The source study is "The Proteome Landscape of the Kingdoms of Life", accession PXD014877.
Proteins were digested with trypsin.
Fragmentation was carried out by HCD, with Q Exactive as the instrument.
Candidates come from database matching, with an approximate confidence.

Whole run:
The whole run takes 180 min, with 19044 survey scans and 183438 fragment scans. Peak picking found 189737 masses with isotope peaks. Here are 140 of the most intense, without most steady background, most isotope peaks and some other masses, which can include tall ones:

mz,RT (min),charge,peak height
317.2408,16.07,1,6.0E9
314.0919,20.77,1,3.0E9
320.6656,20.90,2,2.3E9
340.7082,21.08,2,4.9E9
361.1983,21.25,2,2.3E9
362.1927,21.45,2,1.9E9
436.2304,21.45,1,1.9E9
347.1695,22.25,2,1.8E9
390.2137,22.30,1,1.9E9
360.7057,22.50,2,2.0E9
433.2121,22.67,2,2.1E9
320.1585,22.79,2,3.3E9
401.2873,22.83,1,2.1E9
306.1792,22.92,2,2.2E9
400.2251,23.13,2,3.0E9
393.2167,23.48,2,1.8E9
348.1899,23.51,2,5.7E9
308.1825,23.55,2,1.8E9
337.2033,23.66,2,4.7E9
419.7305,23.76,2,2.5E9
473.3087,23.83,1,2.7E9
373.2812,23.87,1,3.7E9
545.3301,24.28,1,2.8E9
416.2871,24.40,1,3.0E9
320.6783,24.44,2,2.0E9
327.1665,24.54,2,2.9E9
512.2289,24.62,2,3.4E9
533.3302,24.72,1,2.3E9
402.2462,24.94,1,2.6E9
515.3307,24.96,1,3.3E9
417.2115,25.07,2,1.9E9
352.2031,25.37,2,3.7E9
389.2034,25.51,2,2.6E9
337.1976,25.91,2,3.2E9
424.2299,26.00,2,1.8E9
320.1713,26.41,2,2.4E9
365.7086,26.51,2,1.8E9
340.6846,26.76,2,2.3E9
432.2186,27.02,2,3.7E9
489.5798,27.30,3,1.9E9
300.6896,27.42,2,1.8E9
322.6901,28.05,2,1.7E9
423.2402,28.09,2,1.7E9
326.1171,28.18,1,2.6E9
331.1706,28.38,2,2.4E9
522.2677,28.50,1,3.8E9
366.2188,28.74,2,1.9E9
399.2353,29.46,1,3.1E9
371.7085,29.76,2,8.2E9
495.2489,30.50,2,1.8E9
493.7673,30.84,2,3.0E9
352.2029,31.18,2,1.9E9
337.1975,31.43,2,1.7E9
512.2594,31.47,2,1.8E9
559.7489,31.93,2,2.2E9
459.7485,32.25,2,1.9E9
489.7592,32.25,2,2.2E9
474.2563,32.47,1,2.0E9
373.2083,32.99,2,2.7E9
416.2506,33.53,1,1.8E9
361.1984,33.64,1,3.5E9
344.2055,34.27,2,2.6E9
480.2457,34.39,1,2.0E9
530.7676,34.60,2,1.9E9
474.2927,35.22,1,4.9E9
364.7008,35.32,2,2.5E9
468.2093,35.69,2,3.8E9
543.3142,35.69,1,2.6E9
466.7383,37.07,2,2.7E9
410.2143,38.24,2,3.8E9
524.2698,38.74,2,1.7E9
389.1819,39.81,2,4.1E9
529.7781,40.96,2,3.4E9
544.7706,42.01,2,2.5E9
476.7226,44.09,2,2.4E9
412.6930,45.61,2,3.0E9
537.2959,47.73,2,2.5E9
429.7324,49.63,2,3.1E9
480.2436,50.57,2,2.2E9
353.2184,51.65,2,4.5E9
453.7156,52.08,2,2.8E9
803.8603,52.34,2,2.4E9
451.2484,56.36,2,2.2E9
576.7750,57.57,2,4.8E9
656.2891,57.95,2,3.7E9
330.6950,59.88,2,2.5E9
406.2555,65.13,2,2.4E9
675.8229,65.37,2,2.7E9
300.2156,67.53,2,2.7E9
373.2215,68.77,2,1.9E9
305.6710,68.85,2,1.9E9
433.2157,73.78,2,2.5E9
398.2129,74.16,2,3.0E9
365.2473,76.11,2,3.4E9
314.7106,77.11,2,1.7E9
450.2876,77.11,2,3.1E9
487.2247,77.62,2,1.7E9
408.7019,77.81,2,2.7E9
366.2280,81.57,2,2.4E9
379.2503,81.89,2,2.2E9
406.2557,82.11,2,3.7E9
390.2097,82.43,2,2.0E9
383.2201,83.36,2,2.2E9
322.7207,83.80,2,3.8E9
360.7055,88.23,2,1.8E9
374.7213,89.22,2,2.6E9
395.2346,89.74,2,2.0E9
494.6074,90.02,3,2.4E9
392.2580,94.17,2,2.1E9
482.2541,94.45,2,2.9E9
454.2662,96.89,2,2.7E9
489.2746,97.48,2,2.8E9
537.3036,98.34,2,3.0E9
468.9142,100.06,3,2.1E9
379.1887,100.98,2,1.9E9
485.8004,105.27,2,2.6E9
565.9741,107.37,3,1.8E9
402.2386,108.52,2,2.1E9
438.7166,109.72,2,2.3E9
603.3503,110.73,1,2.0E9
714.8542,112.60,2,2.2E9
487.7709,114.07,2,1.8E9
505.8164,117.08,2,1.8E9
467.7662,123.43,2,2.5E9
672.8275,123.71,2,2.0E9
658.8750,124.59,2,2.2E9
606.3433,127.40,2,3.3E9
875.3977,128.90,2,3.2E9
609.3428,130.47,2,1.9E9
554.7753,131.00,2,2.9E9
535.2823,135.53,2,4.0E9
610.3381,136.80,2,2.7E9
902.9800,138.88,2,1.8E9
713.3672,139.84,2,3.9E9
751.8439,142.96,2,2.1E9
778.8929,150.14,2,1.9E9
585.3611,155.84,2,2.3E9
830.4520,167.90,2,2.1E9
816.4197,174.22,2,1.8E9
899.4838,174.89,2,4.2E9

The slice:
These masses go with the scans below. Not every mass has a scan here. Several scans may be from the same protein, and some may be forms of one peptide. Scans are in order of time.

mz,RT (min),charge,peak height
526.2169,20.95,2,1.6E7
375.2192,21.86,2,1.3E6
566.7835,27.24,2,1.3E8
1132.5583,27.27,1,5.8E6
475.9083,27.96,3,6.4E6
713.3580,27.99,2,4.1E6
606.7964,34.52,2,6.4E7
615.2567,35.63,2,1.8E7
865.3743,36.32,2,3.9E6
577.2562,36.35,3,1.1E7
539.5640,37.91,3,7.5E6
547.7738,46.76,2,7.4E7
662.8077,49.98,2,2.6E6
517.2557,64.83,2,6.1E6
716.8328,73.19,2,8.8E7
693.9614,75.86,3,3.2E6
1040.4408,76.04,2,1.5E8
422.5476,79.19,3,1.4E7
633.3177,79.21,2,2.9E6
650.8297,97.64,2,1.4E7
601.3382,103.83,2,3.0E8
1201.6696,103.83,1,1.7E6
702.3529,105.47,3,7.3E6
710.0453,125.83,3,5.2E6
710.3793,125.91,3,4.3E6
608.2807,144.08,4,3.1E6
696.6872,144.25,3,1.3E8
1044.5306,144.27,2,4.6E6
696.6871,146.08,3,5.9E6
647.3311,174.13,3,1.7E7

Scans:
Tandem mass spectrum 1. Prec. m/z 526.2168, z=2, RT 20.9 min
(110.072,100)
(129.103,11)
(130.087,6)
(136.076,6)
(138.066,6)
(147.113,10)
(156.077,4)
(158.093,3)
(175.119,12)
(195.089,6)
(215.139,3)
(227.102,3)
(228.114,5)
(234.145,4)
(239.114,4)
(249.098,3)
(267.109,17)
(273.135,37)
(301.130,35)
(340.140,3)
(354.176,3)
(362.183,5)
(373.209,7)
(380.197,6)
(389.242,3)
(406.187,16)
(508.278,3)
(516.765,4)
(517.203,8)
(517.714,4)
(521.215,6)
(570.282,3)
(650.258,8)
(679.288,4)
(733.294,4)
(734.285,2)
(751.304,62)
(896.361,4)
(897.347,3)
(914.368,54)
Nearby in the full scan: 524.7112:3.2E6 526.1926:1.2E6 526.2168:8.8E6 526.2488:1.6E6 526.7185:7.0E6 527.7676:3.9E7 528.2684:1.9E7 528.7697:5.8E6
Peptide matches: {"HYTEDC[Carbamidomethyl]AR": "99%"}
Ion assignments: [(110.072, "imm(H)"), (136.076, "imm(Y)"), (158.093, "y1-NH3"), (175.119, "y1"), (273.135, "a2"), (301.130, "b2"), (406.187, "y3"), (521.215, "y4"), (650.258, "y5"), (733.294, "y6-H2O"), (734.285, "y6-NH3"), (751.304, "y6"), (896.361, "y7-H2O"), (897.347, "y7-NH3"), (914.368, "y7")]

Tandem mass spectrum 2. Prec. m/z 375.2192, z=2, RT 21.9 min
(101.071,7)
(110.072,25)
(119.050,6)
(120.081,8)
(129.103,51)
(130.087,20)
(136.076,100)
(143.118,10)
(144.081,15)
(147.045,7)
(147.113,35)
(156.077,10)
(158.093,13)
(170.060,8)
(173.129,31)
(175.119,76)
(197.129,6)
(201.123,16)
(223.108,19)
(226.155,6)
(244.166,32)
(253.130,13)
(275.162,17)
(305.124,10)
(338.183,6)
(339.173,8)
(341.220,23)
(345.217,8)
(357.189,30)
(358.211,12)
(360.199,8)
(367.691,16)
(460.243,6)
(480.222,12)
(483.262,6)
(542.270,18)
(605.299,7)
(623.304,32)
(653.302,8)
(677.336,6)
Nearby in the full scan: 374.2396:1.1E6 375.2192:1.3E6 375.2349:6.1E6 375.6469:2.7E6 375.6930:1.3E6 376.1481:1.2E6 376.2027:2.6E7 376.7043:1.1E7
Peptide matches: {"TVHAPPK": "98%"}
Ion assignments: [(110.072, "imm(H)"), (129.103, "y1-H2O"), (130.087, "y1-NH3"), (147.113, "y1"), (173.129, "a2"), (201.123, "b2"), (226.155, "y2-H2O"), (244.166, "y2"), (275.162, "y5^2"), (338.183, "b3"), (341.220, "y3")]

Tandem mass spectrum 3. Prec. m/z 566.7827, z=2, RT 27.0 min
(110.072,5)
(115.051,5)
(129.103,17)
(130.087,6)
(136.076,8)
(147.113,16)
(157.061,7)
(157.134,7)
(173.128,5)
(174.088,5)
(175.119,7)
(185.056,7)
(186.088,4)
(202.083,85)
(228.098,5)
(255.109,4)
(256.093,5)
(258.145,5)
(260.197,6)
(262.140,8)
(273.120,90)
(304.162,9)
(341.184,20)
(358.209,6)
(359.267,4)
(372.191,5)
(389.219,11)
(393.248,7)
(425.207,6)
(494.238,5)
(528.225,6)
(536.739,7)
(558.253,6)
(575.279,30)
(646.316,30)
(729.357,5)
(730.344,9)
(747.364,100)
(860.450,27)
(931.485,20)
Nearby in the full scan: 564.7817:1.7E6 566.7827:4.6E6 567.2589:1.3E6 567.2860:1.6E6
Peptide matches: {"SNAITAGENQK": "99%"}
Ion assignments: [(129.103, "y1-H2O"), (130.087, "y1-NH3"), (147.113, "y1"), (174.088, "a2"), (185.056, "b2-NH3"), (186.088, "int NA"), (202.083, "b2"), (255.109, "b3-H2O"), (256.093, "b3-NH3"), (258.145, "y2-NH3"), (273.120, "b3"), (372.191, "y3-NH3"), (389.219, "y3"), (558.253, "y5-NH3"), (575.279, "y5"), (646.316, "y6"), (729.357, "y7-H2O"), (730.344, "y7-NH3"), (747.364, "y7"), (860.450, "y8"), (931.485, "y9")]

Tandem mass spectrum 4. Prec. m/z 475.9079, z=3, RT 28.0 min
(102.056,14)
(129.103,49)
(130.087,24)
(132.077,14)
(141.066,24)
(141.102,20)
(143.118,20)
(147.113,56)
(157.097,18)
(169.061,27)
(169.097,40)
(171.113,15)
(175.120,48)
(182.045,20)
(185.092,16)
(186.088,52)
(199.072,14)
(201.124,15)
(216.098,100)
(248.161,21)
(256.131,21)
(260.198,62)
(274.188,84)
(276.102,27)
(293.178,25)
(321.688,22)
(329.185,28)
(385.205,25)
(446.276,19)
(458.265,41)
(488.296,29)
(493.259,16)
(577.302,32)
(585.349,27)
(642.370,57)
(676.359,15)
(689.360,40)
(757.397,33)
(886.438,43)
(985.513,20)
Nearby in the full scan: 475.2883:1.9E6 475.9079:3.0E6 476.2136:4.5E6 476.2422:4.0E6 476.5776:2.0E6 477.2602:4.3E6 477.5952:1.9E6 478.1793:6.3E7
Peptide matches: {"ANSPAVEDGPGAK[Carbamidomethyl]R": "70%"}
Ion assignments: [(102.056, "imm(E)"), (169.061, "b2-NH3"), (175.120, "y1"), (186.088, "b2"), (256.131, "int SPA"), (293.178, "y5^2"), (321.688, "y6^2"), (385.205, "y11^3"), (488.296, "y4"), (493.259, "y9^2"), (577.302, "y11^2"), (585.349, "y5"), (642.370, "y6"), (757.397, "y7"), (886.438, "y8"), (985.513, "y9")]

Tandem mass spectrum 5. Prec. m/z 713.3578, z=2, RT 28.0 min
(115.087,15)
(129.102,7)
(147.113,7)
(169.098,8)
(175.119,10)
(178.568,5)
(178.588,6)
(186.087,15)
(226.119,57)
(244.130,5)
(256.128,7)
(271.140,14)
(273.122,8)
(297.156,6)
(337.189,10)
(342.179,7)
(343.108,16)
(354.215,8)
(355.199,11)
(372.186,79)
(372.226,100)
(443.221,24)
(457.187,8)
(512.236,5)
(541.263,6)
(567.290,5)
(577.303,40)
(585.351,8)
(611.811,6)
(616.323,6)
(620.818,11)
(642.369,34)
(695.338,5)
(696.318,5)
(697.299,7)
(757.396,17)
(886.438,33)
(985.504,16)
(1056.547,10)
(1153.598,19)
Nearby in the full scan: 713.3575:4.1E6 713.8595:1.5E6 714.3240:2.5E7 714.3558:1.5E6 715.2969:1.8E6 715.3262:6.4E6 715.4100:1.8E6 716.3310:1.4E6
Peptide matches: {"ANSPAVEDGPGAK[Carbamidomethyl]R": "70%"}
Ion assignments: [(175.119, "y1"), (186.087, "b2"), (226.119, "int PGA"), (256.128, "int SPA"), (273.122, "b3"), (355.199, "int SPAV"), (512.236, "int PAVED"), (577.303, "y11^2"), (585.351, "y5"), (611.811, "y12-H2O^2"), (620.818, "y12^2"), (642.369, "y6"), (757.396, "y7"), (886.438, "y8"), (985.504, "y9"), (1056.547, "y10"), (1153.598, "y11")]

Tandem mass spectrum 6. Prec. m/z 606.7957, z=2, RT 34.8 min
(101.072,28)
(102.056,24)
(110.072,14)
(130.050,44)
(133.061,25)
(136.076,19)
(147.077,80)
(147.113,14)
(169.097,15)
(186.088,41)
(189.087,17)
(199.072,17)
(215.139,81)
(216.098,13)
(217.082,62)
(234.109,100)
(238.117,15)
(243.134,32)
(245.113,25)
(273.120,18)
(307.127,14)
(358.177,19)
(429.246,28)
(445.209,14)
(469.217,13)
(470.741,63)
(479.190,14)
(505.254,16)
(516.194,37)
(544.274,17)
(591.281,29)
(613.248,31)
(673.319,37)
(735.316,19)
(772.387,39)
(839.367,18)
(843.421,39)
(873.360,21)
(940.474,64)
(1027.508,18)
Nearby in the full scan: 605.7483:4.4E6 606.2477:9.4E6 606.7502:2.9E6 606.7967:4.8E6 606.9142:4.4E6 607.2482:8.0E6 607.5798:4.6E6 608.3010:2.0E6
Peptide matches: {"ANSPAVEDGPGAK": "99%"}
Ion assignments: [(102.056, "imm(E)"), (147.113, "y1"), (186.088, "b2"), (273.120, "b3"), (429.246, "y5"), (470.741, "y10^2"), (505.254, "y11-H2O^2"), (544.274, "y6"), (673.319, "y7"), (772.387, "y8"), (843.421, "y9"), (940.474, "y10"), (1027.508, "y11")]

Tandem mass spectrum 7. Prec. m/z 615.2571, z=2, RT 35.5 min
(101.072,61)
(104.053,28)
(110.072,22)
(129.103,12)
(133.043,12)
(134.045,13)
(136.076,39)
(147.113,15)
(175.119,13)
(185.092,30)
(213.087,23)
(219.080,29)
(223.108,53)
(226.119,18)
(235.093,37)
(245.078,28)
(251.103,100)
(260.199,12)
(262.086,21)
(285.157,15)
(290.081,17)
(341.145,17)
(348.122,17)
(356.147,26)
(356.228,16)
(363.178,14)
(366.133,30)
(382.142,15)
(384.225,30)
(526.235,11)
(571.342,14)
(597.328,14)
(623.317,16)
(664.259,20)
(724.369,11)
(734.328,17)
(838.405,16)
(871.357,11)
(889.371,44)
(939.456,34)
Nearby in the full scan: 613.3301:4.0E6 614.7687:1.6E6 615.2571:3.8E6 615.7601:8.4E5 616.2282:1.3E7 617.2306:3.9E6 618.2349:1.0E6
Peptide matches: {"DPQPQHYTED": "65%"}
Ion assignments: [(101.072, "imm(Q)"), (110.072, "imm(H)"), (134.045, "y1"), (136.076, "imm(Y)"), (185.092, "a2"), (213.087, "b2"), (245.078, "y2-H2O"), (341.145, "b3"), (363.178, "int PQH"), (664.259, "y5"), (871.357, "y7-H2O"), (889.371, "y7")]

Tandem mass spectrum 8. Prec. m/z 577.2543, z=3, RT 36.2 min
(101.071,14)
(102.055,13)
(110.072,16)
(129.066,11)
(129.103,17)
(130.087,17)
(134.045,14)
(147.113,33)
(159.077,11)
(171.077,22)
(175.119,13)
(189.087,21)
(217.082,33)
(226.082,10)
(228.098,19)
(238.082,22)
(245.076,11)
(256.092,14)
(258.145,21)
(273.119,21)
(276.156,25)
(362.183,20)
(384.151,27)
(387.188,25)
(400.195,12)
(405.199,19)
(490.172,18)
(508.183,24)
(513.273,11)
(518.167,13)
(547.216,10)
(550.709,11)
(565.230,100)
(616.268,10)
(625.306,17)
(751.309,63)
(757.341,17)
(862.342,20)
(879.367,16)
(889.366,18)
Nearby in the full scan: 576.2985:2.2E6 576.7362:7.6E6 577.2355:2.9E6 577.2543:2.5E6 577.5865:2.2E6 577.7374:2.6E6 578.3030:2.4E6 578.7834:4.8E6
Peptide matches: {"TDAGRDPQPQHYTED": "75%"}
Ion assignments: [(101.071, "imm(Q)"), (102.055, "imm(E)"), (110.072, "imm(H)"), (134.045, "y1"), (189.087, "a2"), (217.082, "b2"), (245.076, "y2-H2O"), (616.268, "b6"), (757.341, "y13^2"), (889.366, "y7")]

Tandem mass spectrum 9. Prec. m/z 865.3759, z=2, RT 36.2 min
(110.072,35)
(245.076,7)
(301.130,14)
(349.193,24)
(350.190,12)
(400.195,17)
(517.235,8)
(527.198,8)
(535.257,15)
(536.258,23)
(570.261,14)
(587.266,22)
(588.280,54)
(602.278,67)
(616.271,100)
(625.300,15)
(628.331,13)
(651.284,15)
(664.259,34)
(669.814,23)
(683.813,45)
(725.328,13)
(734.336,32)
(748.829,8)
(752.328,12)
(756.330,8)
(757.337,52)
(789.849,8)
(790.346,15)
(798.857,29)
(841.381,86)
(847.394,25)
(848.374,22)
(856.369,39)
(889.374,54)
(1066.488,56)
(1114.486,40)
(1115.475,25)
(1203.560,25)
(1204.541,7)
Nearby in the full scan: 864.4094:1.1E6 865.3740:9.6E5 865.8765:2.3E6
Peptide matches: {"TDAGRDPQPQHYTED": "99%"}
Ion assignments: [(110.072, "imm(H)"), (245.076, "y2-H2O"), (301.130, "int HY"), (400.195, "int DAGR"), (527.198, "y4"), (602.278, "b11^2"), (616.271, "b6"), (664.259, "y5"), (683.813, "b12^2"), (725.328, "b13-H2O^2"), (734.336, "b13^2"), (748.829, "y13-NH3^2"), (756.330, "int PQHYTE"), (757.337, "y13^2"), (789.849, "b14-H2O^2"), (790.346, "b14-NH3^2"), (798.857, "b14^2"), (841.381, "b8"), (856.369, "parent-H2O^2"), (889.374, "y7"), (1066.488, "b10"), (1114.486, "y9"), (1203.560, "b11")]

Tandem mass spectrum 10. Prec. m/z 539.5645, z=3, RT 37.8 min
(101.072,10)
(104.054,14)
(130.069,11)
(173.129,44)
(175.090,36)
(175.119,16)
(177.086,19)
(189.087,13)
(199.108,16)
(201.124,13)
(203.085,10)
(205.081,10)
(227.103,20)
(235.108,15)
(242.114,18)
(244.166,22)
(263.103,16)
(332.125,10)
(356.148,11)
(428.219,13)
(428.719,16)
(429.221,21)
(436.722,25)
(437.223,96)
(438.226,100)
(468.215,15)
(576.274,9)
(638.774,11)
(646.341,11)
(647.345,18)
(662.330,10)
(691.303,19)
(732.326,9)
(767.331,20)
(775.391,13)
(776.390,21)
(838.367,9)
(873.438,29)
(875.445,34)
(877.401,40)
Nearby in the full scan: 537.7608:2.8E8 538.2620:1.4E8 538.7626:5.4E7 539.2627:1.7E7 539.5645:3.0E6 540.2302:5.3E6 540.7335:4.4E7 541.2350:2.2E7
Peptide matches: {"DPQPQHYTEDC[Carbamidomethyl]AR": "45%"}
Ion assignments: [(101.072, "imm(Q)"), (175.119, "y1"), (638.774, "y10^2")]

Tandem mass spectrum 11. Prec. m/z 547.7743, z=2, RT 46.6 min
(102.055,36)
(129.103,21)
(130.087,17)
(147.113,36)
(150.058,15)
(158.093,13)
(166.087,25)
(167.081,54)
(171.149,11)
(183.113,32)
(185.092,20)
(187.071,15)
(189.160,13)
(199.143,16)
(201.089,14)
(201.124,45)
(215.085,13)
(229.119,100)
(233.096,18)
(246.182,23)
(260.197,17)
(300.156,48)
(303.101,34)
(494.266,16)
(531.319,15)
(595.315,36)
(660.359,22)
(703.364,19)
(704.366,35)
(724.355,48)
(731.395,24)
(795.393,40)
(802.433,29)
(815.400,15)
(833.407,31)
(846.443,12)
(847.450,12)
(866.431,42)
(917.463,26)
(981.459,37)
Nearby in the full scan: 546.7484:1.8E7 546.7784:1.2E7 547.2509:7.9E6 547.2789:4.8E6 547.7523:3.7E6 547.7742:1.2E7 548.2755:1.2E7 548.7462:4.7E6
Peptide matches: {"LDAAETTM[Oxidation]VK": "99%"}
Ion assignments: [(102.055, "imm(E)"), (129.103, "y1-H2O"), (130.087, "y1-NH3"), (147.113, "y1"), (187.071, "int DA"), (201.089, "int AE"), (201.124, "a2"), (229.119, "b2"), (246.182, "y2"), (300.156, "b3"), (494.266, "y4"), (531.319, "y5-CH4SO"), (595.315, "y5"), (660.359, "y6-CH4SO"), (724.355, "y6"), (731.395, "y7-CH4SO"), (795.393, "y7"), (802.433, "y8-CH4SO"), (866.431, "y8"), (917.463, "y9-CH4SO"), (981.459, "y9")]

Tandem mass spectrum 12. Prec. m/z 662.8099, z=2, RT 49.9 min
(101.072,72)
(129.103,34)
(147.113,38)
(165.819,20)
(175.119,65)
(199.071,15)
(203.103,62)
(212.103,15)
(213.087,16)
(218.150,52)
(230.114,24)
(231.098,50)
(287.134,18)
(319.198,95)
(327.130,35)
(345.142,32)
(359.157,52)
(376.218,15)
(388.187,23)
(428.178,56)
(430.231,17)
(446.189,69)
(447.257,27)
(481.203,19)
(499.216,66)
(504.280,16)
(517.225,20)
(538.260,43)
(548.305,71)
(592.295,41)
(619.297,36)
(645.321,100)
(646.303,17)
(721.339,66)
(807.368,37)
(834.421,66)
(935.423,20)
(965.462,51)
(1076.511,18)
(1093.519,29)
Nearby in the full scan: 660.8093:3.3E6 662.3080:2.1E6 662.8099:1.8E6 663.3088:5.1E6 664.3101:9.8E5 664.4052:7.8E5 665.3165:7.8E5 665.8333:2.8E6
Peptide matches: {"TEQMLESESAAK isolated at M+1": "99%"}
Ion assignments: [(101.072, "imm(Q)"), (129.103, "y1-H2O"), (147.113, "y1"), (203.103, "a2"), (212.103, "int SAA-H2O"), (213.087, "b2-H2O"), (218.150, "y2"), (230.114, "int SAA"), (231.098, "b2"), (359.157, "b3"), (376.218, "y4"), (538.260, "y10-H2O^2"), (592.295, "y6"), (721.339, "y7"), (834.421, "y8"), (965.462, "y9"), (1093.519, "y10")]

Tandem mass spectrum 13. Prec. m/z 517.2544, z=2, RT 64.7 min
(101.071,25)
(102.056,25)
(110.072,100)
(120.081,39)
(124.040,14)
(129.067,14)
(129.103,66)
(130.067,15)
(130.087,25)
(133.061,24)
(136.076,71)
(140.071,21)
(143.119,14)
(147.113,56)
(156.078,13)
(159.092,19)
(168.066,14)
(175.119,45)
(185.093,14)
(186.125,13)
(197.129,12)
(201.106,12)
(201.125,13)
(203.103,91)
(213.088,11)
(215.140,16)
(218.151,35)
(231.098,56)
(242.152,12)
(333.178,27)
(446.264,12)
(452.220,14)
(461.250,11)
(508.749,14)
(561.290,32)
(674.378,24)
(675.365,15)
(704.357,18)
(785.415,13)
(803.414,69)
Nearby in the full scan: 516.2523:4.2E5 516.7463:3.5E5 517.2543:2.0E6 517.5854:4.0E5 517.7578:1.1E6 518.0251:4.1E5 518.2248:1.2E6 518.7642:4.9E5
Peptide matches: {"TEELDIDAK": "99%"}
Ion assignments: [(102.056, "imm(E)"), (129.103, "y1-H2O"), (130.087, "y1-NH3"), (147.113, "y1"), (201.125, "y2-NH3"), (203.103, "a2"), (213.088, "b2-H2O"), (218.151, "y2"), (231.098, "b2"), (333.178, "y3"), (446.264, "y4"), (508.749, "parent-NH3^2"), (561.290, "y5"), (674.378, "y6"), (803.414, "y7")]

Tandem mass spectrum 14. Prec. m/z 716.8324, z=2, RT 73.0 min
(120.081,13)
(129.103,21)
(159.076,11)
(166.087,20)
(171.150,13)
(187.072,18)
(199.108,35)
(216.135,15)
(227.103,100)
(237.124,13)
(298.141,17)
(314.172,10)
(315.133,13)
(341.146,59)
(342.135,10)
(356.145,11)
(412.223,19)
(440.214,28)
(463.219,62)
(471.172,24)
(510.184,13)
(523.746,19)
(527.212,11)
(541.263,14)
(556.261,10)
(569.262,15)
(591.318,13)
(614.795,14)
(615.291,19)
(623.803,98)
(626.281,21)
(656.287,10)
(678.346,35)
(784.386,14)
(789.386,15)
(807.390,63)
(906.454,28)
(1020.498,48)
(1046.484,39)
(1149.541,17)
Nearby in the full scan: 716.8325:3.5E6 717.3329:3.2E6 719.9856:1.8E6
Peptide matches: {"ADPENVESKPEAF": "99%"}
Ion assignments: [(120.081, "imm(F)"), (159.076, "a2"), (166.087, "y1"), (187.072, "b2"), (199.108, "int PE-CO"), (216.135, "int SK"), (227.103, "int PE"), (237.124, "y2"), (298.141, "int PEA"), (341.146, "int PEN"), (440.214, "int PENV"), (463.219, "y4"), (510.184, "b5-NH3"), (527.212, "b5"), (569.262, "int PENVE"), (591.318, "y5"), (614.795, "y11-H2O^2"), (615.291, "y11-NH3^2"), (623.803, "y11^2"), (626.281, "b6"), (656.287, "int PENVES"), (678.346, "y6"), (789.386, "y7-H2O"), (807.390, "y7"), (906.454, "y8"), (1020.498, "y9"), (1149.541, "y10")]

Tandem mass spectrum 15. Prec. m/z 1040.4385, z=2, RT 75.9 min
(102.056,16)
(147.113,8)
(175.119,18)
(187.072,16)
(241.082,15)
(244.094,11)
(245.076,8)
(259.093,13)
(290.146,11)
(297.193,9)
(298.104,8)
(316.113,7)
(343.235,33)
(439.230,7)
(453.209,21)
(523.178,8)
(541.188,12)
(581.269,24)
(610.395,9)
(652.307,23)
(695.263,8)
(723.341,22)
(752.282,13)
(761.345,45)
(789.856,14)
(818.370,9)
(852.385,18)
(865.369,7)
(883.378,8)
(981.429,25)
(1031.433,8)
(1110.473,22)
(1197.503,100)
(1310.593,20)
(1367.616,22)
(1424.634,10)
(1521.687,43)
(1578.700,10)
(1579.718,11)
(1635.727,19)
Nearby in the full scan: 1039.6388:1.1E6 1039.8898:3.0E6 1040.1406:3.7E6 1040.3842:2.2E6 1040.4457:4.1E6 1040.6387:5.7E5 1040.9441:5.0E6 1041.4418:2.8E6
Peptide matches: {"EEGEGGPGGISEEEAAQYDR": "99%"}
Ion assignments: [(102.056, "a1"), (175.119, "y1"), (187.072, "int EG"), (241.082, "b2-H2O"), (244.094, "int GEG"), (259.093, "b2"), (290.146, "y2"), (298.104, "b3-H2O"), (316.113, "b3"), (453.209, "y3"), (541.188, "b6-H2O"), (581.269, "y4"), (652.307, "y5"), (695.263, "b8-H2O"), (723.341, "y6"), (752.282, "b9-H2O"), (761.345, "y14^2"), (789.856, "y15^2"), (818.370, "y16^2"), (852.385, "y7"), (865.369, "b10-H2O"), (883.378, "b10"), (981.429, "y8"), (1031.433, "parent-H2O^2"), (1110.473, "y9"), (1197.503, "y10"), (1310.593, "y11"), (1367.616, "y12"), (1424.634, "y13"), (1521.687, "y14"), (1578.700, "y15"), (1635.727, "y16")]

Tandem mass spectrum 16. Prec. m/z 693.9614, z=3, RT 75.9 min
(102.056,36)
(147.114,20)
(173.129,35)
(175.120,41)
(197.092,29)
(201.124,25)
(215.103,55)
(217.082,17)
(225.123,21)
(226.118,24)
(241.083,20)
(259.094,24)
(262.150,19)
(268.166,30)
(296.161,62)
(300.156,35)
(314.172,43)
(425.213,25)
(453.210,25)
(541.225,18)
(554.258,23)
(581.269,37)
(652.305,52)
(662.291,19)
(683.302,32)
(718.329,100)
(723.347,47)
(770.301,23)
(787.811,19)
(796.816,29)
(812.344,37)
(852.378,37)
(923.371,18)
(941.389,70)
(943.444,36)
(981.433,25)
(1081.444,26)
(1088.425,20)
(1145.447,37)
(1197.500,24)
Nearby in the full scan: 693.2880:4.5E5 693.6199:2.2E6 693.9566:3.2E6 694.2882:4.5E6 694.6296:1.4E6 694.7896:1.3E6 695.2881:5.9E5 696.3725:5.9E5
The same neutral mass as scan 15, in a different charge state and at about the same time. Recurring here: that scan's y1, y3, y4, y5, y6, y7, y8 and y10.
Peptide matches: {"EEGEGGPGGISEEEAAQYDR": "99%"}
Ion assignments: [(102.056, "a1"), (175.120, "y1"), (241.083, "b2-H2O"), (259.094, "b2"), (453.210, "y3"), (581.269, "y4"), (652.305, "y5"), (723.347, "y6"), (770.301, "b9"), (852.378, "y7"), (981.433, "y8"), (1081.444, "b12-H2O"), (1197.500, "y10")]

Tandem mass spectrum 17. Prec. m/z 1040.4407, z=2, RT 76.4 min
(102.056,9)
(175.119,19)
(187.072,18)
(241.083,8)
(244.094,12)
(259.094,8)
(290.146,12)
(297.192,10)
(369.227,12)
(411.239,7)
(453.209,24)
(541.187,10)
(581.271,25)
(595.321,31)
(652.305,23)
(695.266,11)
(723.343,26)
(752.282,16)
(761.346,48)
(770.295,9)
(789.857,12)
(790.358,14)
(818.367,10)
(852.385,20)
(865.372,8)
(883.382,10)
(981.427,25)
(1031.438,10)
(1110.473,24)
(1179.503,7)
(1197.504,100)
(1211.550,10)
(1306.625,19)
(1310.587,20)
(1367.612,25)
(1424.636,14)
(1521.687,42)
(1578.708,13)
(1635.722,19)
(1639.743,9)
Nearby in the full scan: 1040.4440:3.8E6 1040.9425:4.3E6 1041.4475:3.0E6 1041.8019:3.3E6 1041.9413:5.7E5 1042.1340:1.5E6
The same precursor as scan 15. The peaks in common include scan 15's y12, y13, y14, y14^2, y15, y15^2, y16 and y16^2.
Peptide matches: {"EEGEGGPGGISEEEAAQYDR": "99%"}
Ion assignments: [(102.056, "a1"), (175.119, "y1"), (187.072, "int EG"), (241.083, "b2-H2O"), (244.094, "int GEG"), (259.094, "b2"), (290.146, "y2"), (453.209, "y3"), (541.187, "b6-H2O"), (581.271, "y4"), (652.305, "y5"), (695.266, "b8-H2O"), (723.343, "y6"), (752.282, "b9-H2O"), (761.346, "y14^2"), (770.295, "b9"), (789.857, "y15^2"), (790.358, "y15^2 isotope"), (818.367, "y16^2"), (852.385, "y7"), (865.372, "b10-H2O"), (883.382, "b10"), (981.427, "y8"), (1031.438, "parent-H2O^2"), (1110.473, "y9"), (1179.503, "y10-H2O"), (1197.504, "y10"), (1310.587, "y11"), (1367.612, "y12"), (1424.636, "y13"), (1521.687, "y14"), (1578.708, "y15"), (1635.722, "y16")]

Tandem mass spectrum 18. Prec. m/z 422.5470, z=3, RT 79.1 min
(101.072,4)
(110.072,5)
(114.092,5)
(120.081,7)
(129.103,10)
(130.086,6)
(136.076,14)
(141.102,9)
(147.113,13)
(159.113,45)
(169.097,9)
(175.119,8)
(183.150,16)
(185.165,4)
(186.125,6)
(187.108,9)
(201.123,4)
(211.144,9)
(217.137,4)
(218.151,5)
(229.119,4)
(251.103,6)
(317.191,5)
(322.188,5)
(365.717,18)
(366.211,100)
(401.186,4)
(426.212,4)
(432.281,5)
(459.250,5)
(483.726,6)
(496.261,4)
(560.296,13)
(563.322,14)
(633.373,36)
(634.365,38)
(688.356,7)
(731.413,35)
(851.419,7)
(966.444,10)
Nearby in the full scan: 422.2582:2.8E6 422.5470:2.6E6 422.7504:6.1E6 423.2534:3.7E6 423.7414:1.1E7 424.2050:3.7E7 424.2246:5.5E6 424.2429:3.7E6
Peptide matches: {"SVIDYQTHFR": "99%"}
Ion assignments: [(101.072, "imm(Q)"), (110.072, "imm(H)"), (120.081, "imm(F)"), (136.076, "imm(Y)"), (159.113, "a2"), (169.097, "b2-H2O"), (175.119, "y1"), (187.108, "b2"), (322.188, "y2"), (426.212, "y6^2"), (459.250, "y3"), (483.726, "y7^2"), (560.296, "y4"), (688.356, "y5"), (851.419, "y6"), (966.444, "y7")]
Probable second peptide in the scan: IPAMTIAK, 2+, precursor 422.75. Ions: y1 147.113, b2 211.144, y2 218.151, y4 432.281, y5 563.322, y6 634.365, y7 731.413

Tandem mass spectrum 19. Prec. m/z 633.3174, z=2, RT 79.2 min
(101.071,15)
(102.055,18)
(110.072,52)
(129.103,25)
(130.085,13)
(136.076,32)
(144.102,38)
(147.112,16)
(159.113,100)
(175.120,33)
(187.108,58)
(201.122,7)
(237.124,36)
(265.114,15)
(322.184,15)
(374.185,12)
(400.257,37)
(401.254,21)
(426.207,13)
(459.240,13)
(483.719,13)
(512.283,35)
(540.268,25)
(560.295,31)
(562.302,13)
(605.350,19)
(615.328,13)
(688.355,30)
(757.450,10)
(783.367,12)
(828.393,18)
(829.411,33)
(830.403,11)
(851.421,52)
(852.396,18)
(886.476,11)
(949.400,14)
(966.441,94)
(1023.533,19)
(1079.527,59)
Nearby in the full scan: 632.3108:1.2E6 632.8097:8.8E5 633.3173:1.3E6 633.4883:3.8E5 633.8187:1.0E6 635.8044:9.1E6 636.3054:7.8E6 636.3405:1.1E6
Same neutral mass as scan 18, at another charge and at about the same time. The peaks in common include that scan's y2, y3, y4, y5, y6, y6^2, y7 and y7^2.
Peptide matches: {"SVIDYQTHFR": "99%"}
Ion assignments: [(101.071, "imm(Q)"), (110.072, "imm(H)"), (136.076, "imm(Y)"), (159.113, "a2"), (175.120, "y1"), (187.108, "b2"), (322.184, "y2"), (426.207, "y6^2"), (459.240, "y3"), (483.719, "y7^2"), (540.268, "y8^2"), (560.295, "y4"), (688.355, "y5"), (851.421, "y6"), (949.400, "y7-NH3"), (966.441, "y7"), (1079.527, "y8")]

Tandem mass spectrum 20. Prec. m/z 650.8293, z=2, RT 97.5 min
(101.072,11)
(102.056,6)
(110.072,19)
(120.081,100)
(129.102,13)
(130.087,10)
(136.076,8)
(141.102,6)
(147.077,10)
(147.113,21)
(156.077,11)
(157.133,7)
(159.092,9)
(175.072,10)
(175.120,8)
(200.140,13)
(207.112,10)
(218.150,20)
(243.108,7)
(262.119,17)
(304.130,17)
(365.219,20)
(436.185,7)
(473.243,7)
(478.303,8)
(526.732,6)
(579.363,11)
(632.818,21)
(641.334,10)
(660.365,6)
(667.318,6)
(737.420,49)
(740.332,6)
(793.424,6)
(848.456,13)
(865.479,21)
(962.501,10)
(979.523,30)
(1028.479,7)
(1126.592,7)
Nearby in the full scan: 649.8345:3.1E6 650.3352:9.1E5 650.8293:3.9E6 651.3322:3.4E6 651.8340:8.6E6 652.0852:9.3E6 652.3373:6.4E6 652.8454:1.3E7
Peptide matches: {"SSFNQSATLFAK": "99%"}
Ion assignments: [(101.072, "imm(Q)"), (120.081, "imm(F)"), (129.102, "y1-H2O"), (130.087, "y1-NH3"), (147.077, "a2"), (147.113, "y1"), (175.072, "b2"), (200.140, "y2-H2O"), (218.150, "y2"), (243.108, "int NQ"), (262.119, "int FN"), (304.130, "b3-H2O"), (365.219, "y3"), (436.185, "b4"), (478.303, "y4"), (737.420, "y7"), (848.456, "y8-NH3"), (865.479, "y8"), (962.501, "y9-NH3"), (979.523, "y9"), (1126.592, "y10")]

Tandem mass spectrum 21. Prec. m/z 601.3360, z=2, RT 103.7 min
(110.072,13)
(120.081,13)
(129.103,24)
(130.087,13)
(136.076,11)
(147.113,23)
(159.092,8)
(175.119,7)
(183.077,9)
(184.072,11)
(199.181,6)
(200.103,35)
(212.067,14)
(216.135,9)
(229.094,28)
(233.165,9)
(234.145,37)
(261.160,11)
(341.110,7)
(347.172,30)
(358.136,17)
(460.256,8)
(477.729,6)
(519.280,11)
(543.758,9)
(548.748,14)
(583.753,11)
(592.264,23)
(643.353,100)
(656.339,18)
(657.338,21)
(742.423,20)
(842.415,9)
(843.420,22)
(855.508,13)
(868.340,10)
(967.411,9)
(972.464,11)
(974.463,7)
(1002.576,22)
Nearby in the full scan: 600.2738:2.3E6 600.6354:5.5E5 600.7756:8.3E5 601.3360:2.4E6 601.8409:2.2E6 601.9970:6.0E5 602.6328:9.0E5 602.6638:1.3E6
Peptide matches: {"AQFLVPAGSVGR": "90%"}
Ion assignments: [(120.081, "imm(F)"), (175.119, "y1"), (183.077, "b2-NH3"), (200.103, "b2"), (347.172, "b3"), (460.256, "b4"), (643.353, "y7"), (742.423, "y8"), (855.508, "y9"), (1002.576, "y10")]

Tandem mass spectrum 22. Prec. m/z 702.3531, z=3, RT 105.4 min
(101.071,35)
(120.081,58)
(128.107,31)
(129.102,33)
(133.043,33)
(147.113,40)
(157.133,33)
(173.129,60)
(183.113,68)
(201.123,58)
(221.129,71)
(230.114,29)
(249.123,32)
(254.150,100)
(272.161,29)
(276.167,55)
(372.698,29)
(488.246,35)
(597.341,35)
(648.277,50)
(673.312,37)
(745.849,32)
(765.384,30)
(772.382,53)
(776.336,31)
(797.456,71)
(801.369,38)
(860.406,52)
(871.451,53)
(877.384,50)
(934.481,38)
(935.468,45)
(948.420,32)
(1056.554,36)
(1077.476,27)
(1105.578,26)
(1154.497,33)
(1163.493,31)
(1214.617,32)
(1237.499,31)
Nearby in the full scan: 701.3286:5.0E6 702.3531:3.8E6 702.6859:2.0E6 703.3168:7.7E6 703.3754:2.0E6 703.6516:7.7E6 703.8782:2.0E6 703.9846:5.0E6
Peptide matches: {"VTALTQM[Oxidation]ESAC[Carbamidomethyl]VSIHEALK isolated at M+1": "99%"}
Ion assignments: [(101.071, "imm(Q)"), (129.102, "y1-H2O"), (133.043, "imm(C(cam))"), (147.113, "y1"), (173.129, "a2"), (183.113, "b2-H2O"), (201.123, "b2"), (254.150, "b3-H2O"), (272.161, "b3"), (597.341, "y5"), (745.849, "y13^2"), (797.456, "y7"), (801.369, "y14-NH3^2"), (860.406, "y15^2"), (1056.554, "y9"), (1214.617, "y11")]

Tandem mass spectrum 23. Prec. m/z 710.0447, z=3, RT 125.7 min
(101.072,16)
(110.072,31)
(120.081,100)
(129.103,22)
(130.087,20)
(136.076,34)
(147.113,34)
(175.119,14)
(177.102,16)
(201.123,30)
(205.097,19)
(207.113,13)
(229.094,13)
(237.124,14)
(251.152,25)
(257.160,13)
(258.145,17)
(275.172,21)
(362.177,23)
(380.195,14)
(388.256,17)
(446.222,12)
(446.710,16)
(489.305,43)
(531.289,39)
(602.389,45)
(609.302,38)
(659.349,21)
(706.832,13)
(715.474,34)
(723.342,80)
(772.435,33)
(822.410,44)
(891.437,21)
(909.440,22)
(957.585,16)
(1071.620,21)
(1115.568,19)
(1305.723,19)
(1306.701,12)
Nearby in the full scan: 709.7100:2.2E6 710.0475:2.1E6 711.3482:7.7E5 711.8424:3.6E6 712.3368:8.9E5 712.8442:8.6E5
Peptide matches: {"HLETQNVSFNNQILTLQK isolated at M+1": "99%"}
Ion assignments: [(101.072, "imm(Q)"), (110.072, "imm(H)"), (120.081, "imm(F)"), (129.103, "y1-H2O"), (130.087, "y1-NH3"), (147.113, "y1"), (229.094, "int NN"), (251.152, "b2"), (257.160, "y2-H2O"), (258.145, "y2-NH3"), (275.172, "y2"), (362.177, "b6^2"), (380.195, "b3"), (388.256, "y3"), (446.222, "b8-H2O^2"), (446.710, "b8-NH3^2"), (489.305, "y4"), (602.389, "y5"), (609.302, "b5"), (706.832, "b12^2"), (715.474, "y6"), (723.342, "b6"), (822.410, "b7"), (891.437, "b8-H2O"), (909.440, "b8"), (957.585, "y8"), (1071.620, "y9"), (1305.723, "y11")]

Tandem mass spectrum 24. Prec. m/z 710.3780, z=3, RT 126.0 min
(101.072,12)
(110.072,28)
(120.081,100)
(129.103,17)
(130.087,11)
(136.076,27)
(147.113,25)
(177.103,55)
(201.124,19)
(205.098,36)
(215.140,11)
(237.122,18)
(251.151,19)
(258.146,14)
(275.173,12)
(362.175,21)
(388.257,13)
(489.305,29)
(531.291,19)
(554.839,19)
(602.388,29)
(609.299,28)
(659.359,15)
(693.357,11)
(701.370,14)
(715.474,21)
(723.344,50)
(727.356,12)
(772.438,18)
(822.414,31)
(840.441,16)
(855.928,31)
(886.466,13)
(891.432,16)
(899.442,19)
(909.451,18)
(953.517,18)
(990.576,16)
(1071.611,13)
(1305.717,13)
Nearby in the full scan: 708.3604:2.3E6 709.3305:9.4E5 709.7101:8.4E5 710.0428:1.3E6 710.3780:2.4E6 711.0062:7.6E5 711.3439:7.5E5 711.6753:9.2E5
Peptide matches: {"HLETQNVSFNNQILTLQK isolated at M+2": "99%"}
Ion assignments: [(101.072, "imm(Q)"), (110.072, "imm(H)"), (120.081, "imm(F)"), (129.103, "y1-H2O"), (130.087, "y1-NH3"), (147.113, "y1"), (215.140, "int LT"), (251.151, "b2"), (258.146, "y2-NH3"), (275.173, "y2"), (362.175, "b6^2"), (388.257, "y3"), (489.305, "y4"), (602.388, "y5"), (609.299, "b5"), (715.474, "y6"), (723.344, "b6"), (822.414, "b7"), (891.432, "b8-H2O"), (909.451, "b8"), (1071.611, "y9"), (1305.717, "y11")]

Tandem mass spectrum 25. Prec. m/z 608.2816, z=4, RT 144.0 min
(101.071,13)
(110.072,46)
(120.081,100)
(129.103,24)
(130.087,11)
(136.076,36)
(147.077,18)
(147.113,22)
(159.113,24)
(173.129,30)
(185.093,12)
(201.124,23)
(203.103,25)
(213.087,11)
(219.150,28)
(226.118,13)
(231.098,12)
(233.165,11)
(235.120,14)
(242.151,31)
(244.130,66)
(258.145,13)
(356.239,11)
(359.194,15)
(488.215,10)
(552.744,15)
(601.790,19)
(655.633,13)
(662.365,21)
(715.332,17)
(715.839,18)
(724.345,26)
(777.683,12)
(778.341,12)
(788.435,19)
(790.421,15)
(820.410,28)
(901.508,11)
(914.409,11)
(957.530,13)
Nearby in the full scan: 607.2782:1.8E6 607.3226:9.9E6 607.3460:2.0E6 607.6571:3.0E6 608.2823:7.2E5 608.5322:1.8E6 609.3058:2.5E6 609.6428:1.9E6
Peptide matches: {"VFGYHGYAFADLGEHDFVEEK": "50%"}
Ion assignments: [(110.072, "imm(H)"), (120.081, "imm(F)"), (129.103, "y1-H2O"), (130.087, "y1-NH3"), (136.076, "imm(Y)"), (147.113, "y1"), (203.103, "y3^2"), (219.150, "a2"), (258.145, "y2-H2O"), (601.790, "y10^2"), (777.683, "y20^3")]

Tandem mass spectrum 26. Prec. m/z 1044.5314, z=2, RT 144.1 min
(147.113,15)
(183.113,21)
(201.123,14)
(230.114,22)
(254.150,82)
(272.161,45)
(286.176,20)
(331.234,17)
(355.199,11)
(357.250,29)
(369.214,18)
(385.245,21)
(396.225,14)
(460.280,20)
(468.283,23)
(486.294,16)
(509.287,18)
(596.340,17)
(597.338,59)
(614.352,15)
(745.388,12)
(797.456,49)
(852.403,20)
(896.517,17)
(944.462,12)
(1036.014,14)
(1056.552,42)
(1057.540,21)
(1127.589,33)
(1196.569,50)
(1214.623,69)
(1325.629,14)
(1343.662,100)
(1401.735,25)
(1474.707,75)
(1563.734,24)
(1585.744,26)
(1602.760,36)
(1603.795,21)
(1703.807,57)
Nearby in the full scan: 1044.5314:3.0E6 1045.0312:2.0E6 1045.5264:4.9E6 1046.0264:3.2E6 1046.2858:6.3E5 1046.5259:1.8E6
Peptide matches: {"VTALTQMESAC[Carbamidomethyl]VSIHEALK": "99%"}
Ion assignments: [(147.113, "y1"), (183.113, "b2-H2O"), (201.123, "b2"), (230.114, "int TQ"), (254.150, "b3-H2O"), (272.161, "b3"), (286.176, "int TAL"), (331.234, "y3"), (357.250, "a4"), (385.245, "b4"), (460.280, "y4"), (468.283, "b5-H2O"), (486.294, "b5"), (596.340, "b6-H2O"), (597.338, "y5"), (614.352, "b6"), (745.388, "b7"), (797.456, "y7"), (852.403, "y15^2"), (896.517, "y8"), (944.462, "y17^2"), (1036.014, "parent-NH3^2"), (1056.552, "y9"), (1127.589, "y10"), (1214.623, "y11"), (1343.662, "y12"), (1474.707, "y13"), (1585.744, "y14-NH3"), (1602.760, "y14"), (1703.807, "y15")]

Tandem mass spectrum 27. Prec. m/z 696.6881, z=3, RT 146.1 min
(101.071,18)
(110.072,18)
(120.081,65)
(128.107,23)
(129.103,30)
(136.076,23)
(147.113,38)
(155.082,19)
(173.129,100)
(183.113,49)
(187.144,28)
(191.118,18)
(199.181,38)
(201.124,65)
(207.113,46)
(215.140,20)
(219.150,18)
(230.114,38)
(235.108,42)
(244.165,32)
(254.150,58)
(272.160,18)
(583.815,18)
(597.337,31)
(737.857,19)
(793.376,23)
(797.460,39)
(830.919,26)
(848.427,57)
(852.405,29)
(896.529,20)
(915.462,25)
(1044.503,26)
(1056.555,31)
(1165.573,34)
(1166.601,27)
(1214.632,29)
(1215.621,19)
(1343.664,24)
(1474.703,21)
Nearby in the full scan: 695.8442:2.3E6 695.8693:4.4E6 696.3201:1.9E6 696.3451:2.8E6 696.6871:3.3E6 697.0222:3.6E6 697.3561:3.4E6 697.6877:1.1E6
Same neutral mass as scan 26, in a different charge state, but 2 min later. Shared peaks include that scan's y5, y7, y8, y9, y11, y12, y13 and y15^2.
Peptide matches: {"VTALTQMESAC[Carbamidomethyl]VSIHEALK": "99%"}
Ion assignments: [(101.071, "imm(Q)"), (110.072, "imm(H)"), (129.103, "y1-H2O"), (147.113, "y1"), (173.129, "a2"), (183.113, "b2-H2O"), (187.144, "int LT-CO"), (201.124, "b2"), (215.140, "int LT"), (230.114, "int TQ"), (244.165, "a3"), (254.150, "b3-H2O"), (272.160, "b3"), (597.337, "y5"), (737.857, "y13^2"), (793.376, "y14-NH3^2"), (797.460, "y7"), (852.405, "y15^2"), (896.529, "y8"), (1056.555, "y9"), (1214.632, "y11"), (1343.664, "y12"), (1474.703, "y13")]

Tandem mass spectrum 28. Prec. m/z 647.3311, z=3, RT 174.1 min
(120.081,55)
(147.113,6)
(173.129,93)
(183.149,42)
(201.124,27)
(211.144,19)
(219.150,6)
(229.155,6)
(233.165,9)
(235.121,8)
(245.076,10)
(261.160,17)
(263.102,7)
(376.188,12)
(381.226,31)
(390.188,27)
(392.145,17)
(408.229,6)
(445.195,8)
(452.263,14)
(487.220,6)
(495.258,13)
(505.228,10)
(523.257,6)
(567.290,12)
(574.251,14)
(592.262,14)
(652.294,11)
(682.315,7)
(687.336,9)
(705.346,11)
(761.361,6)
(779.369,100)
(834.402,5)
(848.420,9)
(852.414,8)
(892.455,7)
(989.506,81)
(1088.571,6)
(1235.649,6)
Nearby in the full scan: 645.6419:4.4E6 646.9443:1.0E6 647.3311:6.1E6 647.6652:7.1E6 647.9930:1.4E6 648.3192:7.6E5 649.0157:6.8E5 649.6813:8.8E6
Peptide matches: {"SIEDFIFVPLPDDAPHK": "99%"}
Ion assignments: [(120.081, "imm(F)"), (147.113, "y1"), (173.129, "a2"), (183.149, "int PL-CO"), (201.124, "b2"), (211.144, "int PL"), (233.165, "int FI-CO"), (235.121, "int PH"), (245.076, "int ED"), (261.160, "int FI"), (263.102, "int DF"), (376.188, "int DFI"), (381.226, "y3"), (390.188, "y7^2"), (392.145, "int EDF"), (408.229, "int FIF"), (445.195, "b4"), (452.263, "y4"), (495.258, "y9^2"), (505.228, "int IEDF"), (523.257, "int DFIF"), (567.290, "y5"), (574.251, "b5-H2O"), (592.262, "b5"), (682.315, "y6"), (687.336, "b6-H2O"), (705.346, "b6"), (761.361, "y7-H2O"), (779.369, "y7"), (834.402, "b7-H2O"), (852.414, "b7"), (892.455, "y8"), (989.506, "y9"), (1088.571, "y10"), (1235.649, "y11")]

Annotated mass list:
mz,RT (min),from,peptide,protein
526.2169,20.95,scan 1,HYTEDC[Carbamidomethyl]AR,CCDC9
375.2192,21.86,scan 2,TVHAPPK,ATE1
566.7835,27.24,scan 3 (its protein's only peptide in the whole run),SNAITAGENQK,CCDC88B (rests on one peptide)
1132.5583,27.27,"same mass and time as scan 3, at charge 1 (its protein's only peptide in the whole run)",SNAITAGENQK,CCDC88B (rests on one peptide)
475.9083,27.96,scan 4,ANSPAVEDGPGAK[Carbamidomethyl]R (uncertain),"CCDC9, if the peptide is right"
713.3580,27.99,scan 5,ANSPAVEDGPGAK[Carbamidomethyl]R (uncertain),"CCDC9, if the peptide is right"
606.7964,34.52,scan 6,ANSPAVEDGPGAK,CCDC9
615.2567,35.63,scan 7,DPQPQHYTED (uncertain),"CCDC9, if the peptide is right"
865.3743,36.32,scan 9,TDAGRDPQPQHYTED,CCDC9
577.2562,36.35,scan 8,TDAGRDPQPQHYTED (uncertain),"CCDC9, if the peptide is right"
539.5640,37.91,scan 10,DPQPQHYTEDC[Carbamidomethyl]AR (only a guess),"CCDC9, if the peptide is right"
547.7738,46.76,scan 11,LDAAETTM[Oxidation]VK,CCDC9
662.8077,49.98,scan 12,TEQMLESESAAK isolated at M+1,PLEKHA5
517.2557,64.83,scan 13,TEELDIDAK,PLEKHA5
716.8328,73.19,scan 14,ADPENVESKPEAF,CCDC9
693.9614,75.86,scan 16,EEGEGGPGGISEEEAAQYDR,CCDC9
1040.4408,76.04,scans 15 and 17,EEGEGGPGGISEEEAAQYDR,CCDC9
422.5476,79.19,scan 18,SVIDYQTHFR,TMED7 (or a close relative)
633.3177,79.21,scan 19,SVIDYQTHFR,TMED7 (or a close relative)
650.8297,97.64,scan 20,SSFNQSATLFAK,ATE1
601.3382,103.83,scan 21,AQFLVPAGSVGR,CCDC9
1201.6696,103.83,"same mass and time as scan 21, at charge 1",AQFLVPAGSVGR,CCDC9
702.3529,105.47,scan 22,VTALTQM[Oxidation]ESAC[Carbamidomethyl]VSIHEALK isolated at M+1,TMED7
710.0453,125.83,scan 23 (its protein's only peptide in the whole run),HLETQNVSFNNQILTLQK isolated at M+1,CCDC88B (rests on one peptide)
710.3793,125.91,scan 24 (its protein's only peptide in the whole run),HLETQNVSFNNQILTLQK isolated at M+2,CCDC88B (rests on one peptide)
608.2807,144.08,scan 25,VFGYHGYAFADLGEHDFVEEK (uncertain),"CCDC9, if the peptide is right"
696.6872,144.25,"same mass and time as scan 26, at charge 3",VTALTQMESAC[Carbamidomethyl]VSIHEALK,TMED7
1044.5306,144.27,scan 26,VTALTQMESAC[Carbamidomethyl]VSIHEALK,TMED7
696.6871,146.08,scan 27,VTALTQMESAC[Carbamidomethyl]VSIHEALK,TMED7
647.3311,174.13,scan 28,SIEDFIFVPLPDDAPHK,ATE1

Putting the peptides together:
- Scans 1, 6, 9, 11, 14, 15, 16, 17 and 21: 7 peptides of SUMO-activating enzyme subunit 1 (CCDC9, A0A8V0Y3F7). These scans cover residues 5-24, 81-92, 113-125, 187-199, 203-212 and 255-272 of its 488 residues. Scans 4, 5, 7, 8, 10 and 25 may belong here too.
- Scans 2, 20 and 28: 3 peptides of Arginyl-tRNA--protein transferase 1 (ATE1, A0A8V0XB35). These scans cover residues 195-201, 262-278 and 338-349 of its 570 residues.
- Scans 3, 23 and 24: 2 peptides of Coiled-coil domain containing 88B (CCDC88B, A0A8V0YYQ5). These scans cover residues 1081-1098 and 1242-1252 of its 2097 residues.
- Scans 12 and 13: 2 peptides of Pleckstrin homology domain containing A5 (PLEKHA5, A0A8V0YTH6). These scans cover residues 718-726 and 979-990 of its 1274 residues.
- Scans 18, 19, 22, 26 and 27: 2 peptides of Transmembrane p24 trafficking protein 7 (TMED7, A0A8V0Y5T8). These scans cover residues 275-303 of its 358 residues. 1 of the peptides could also come from a close relative.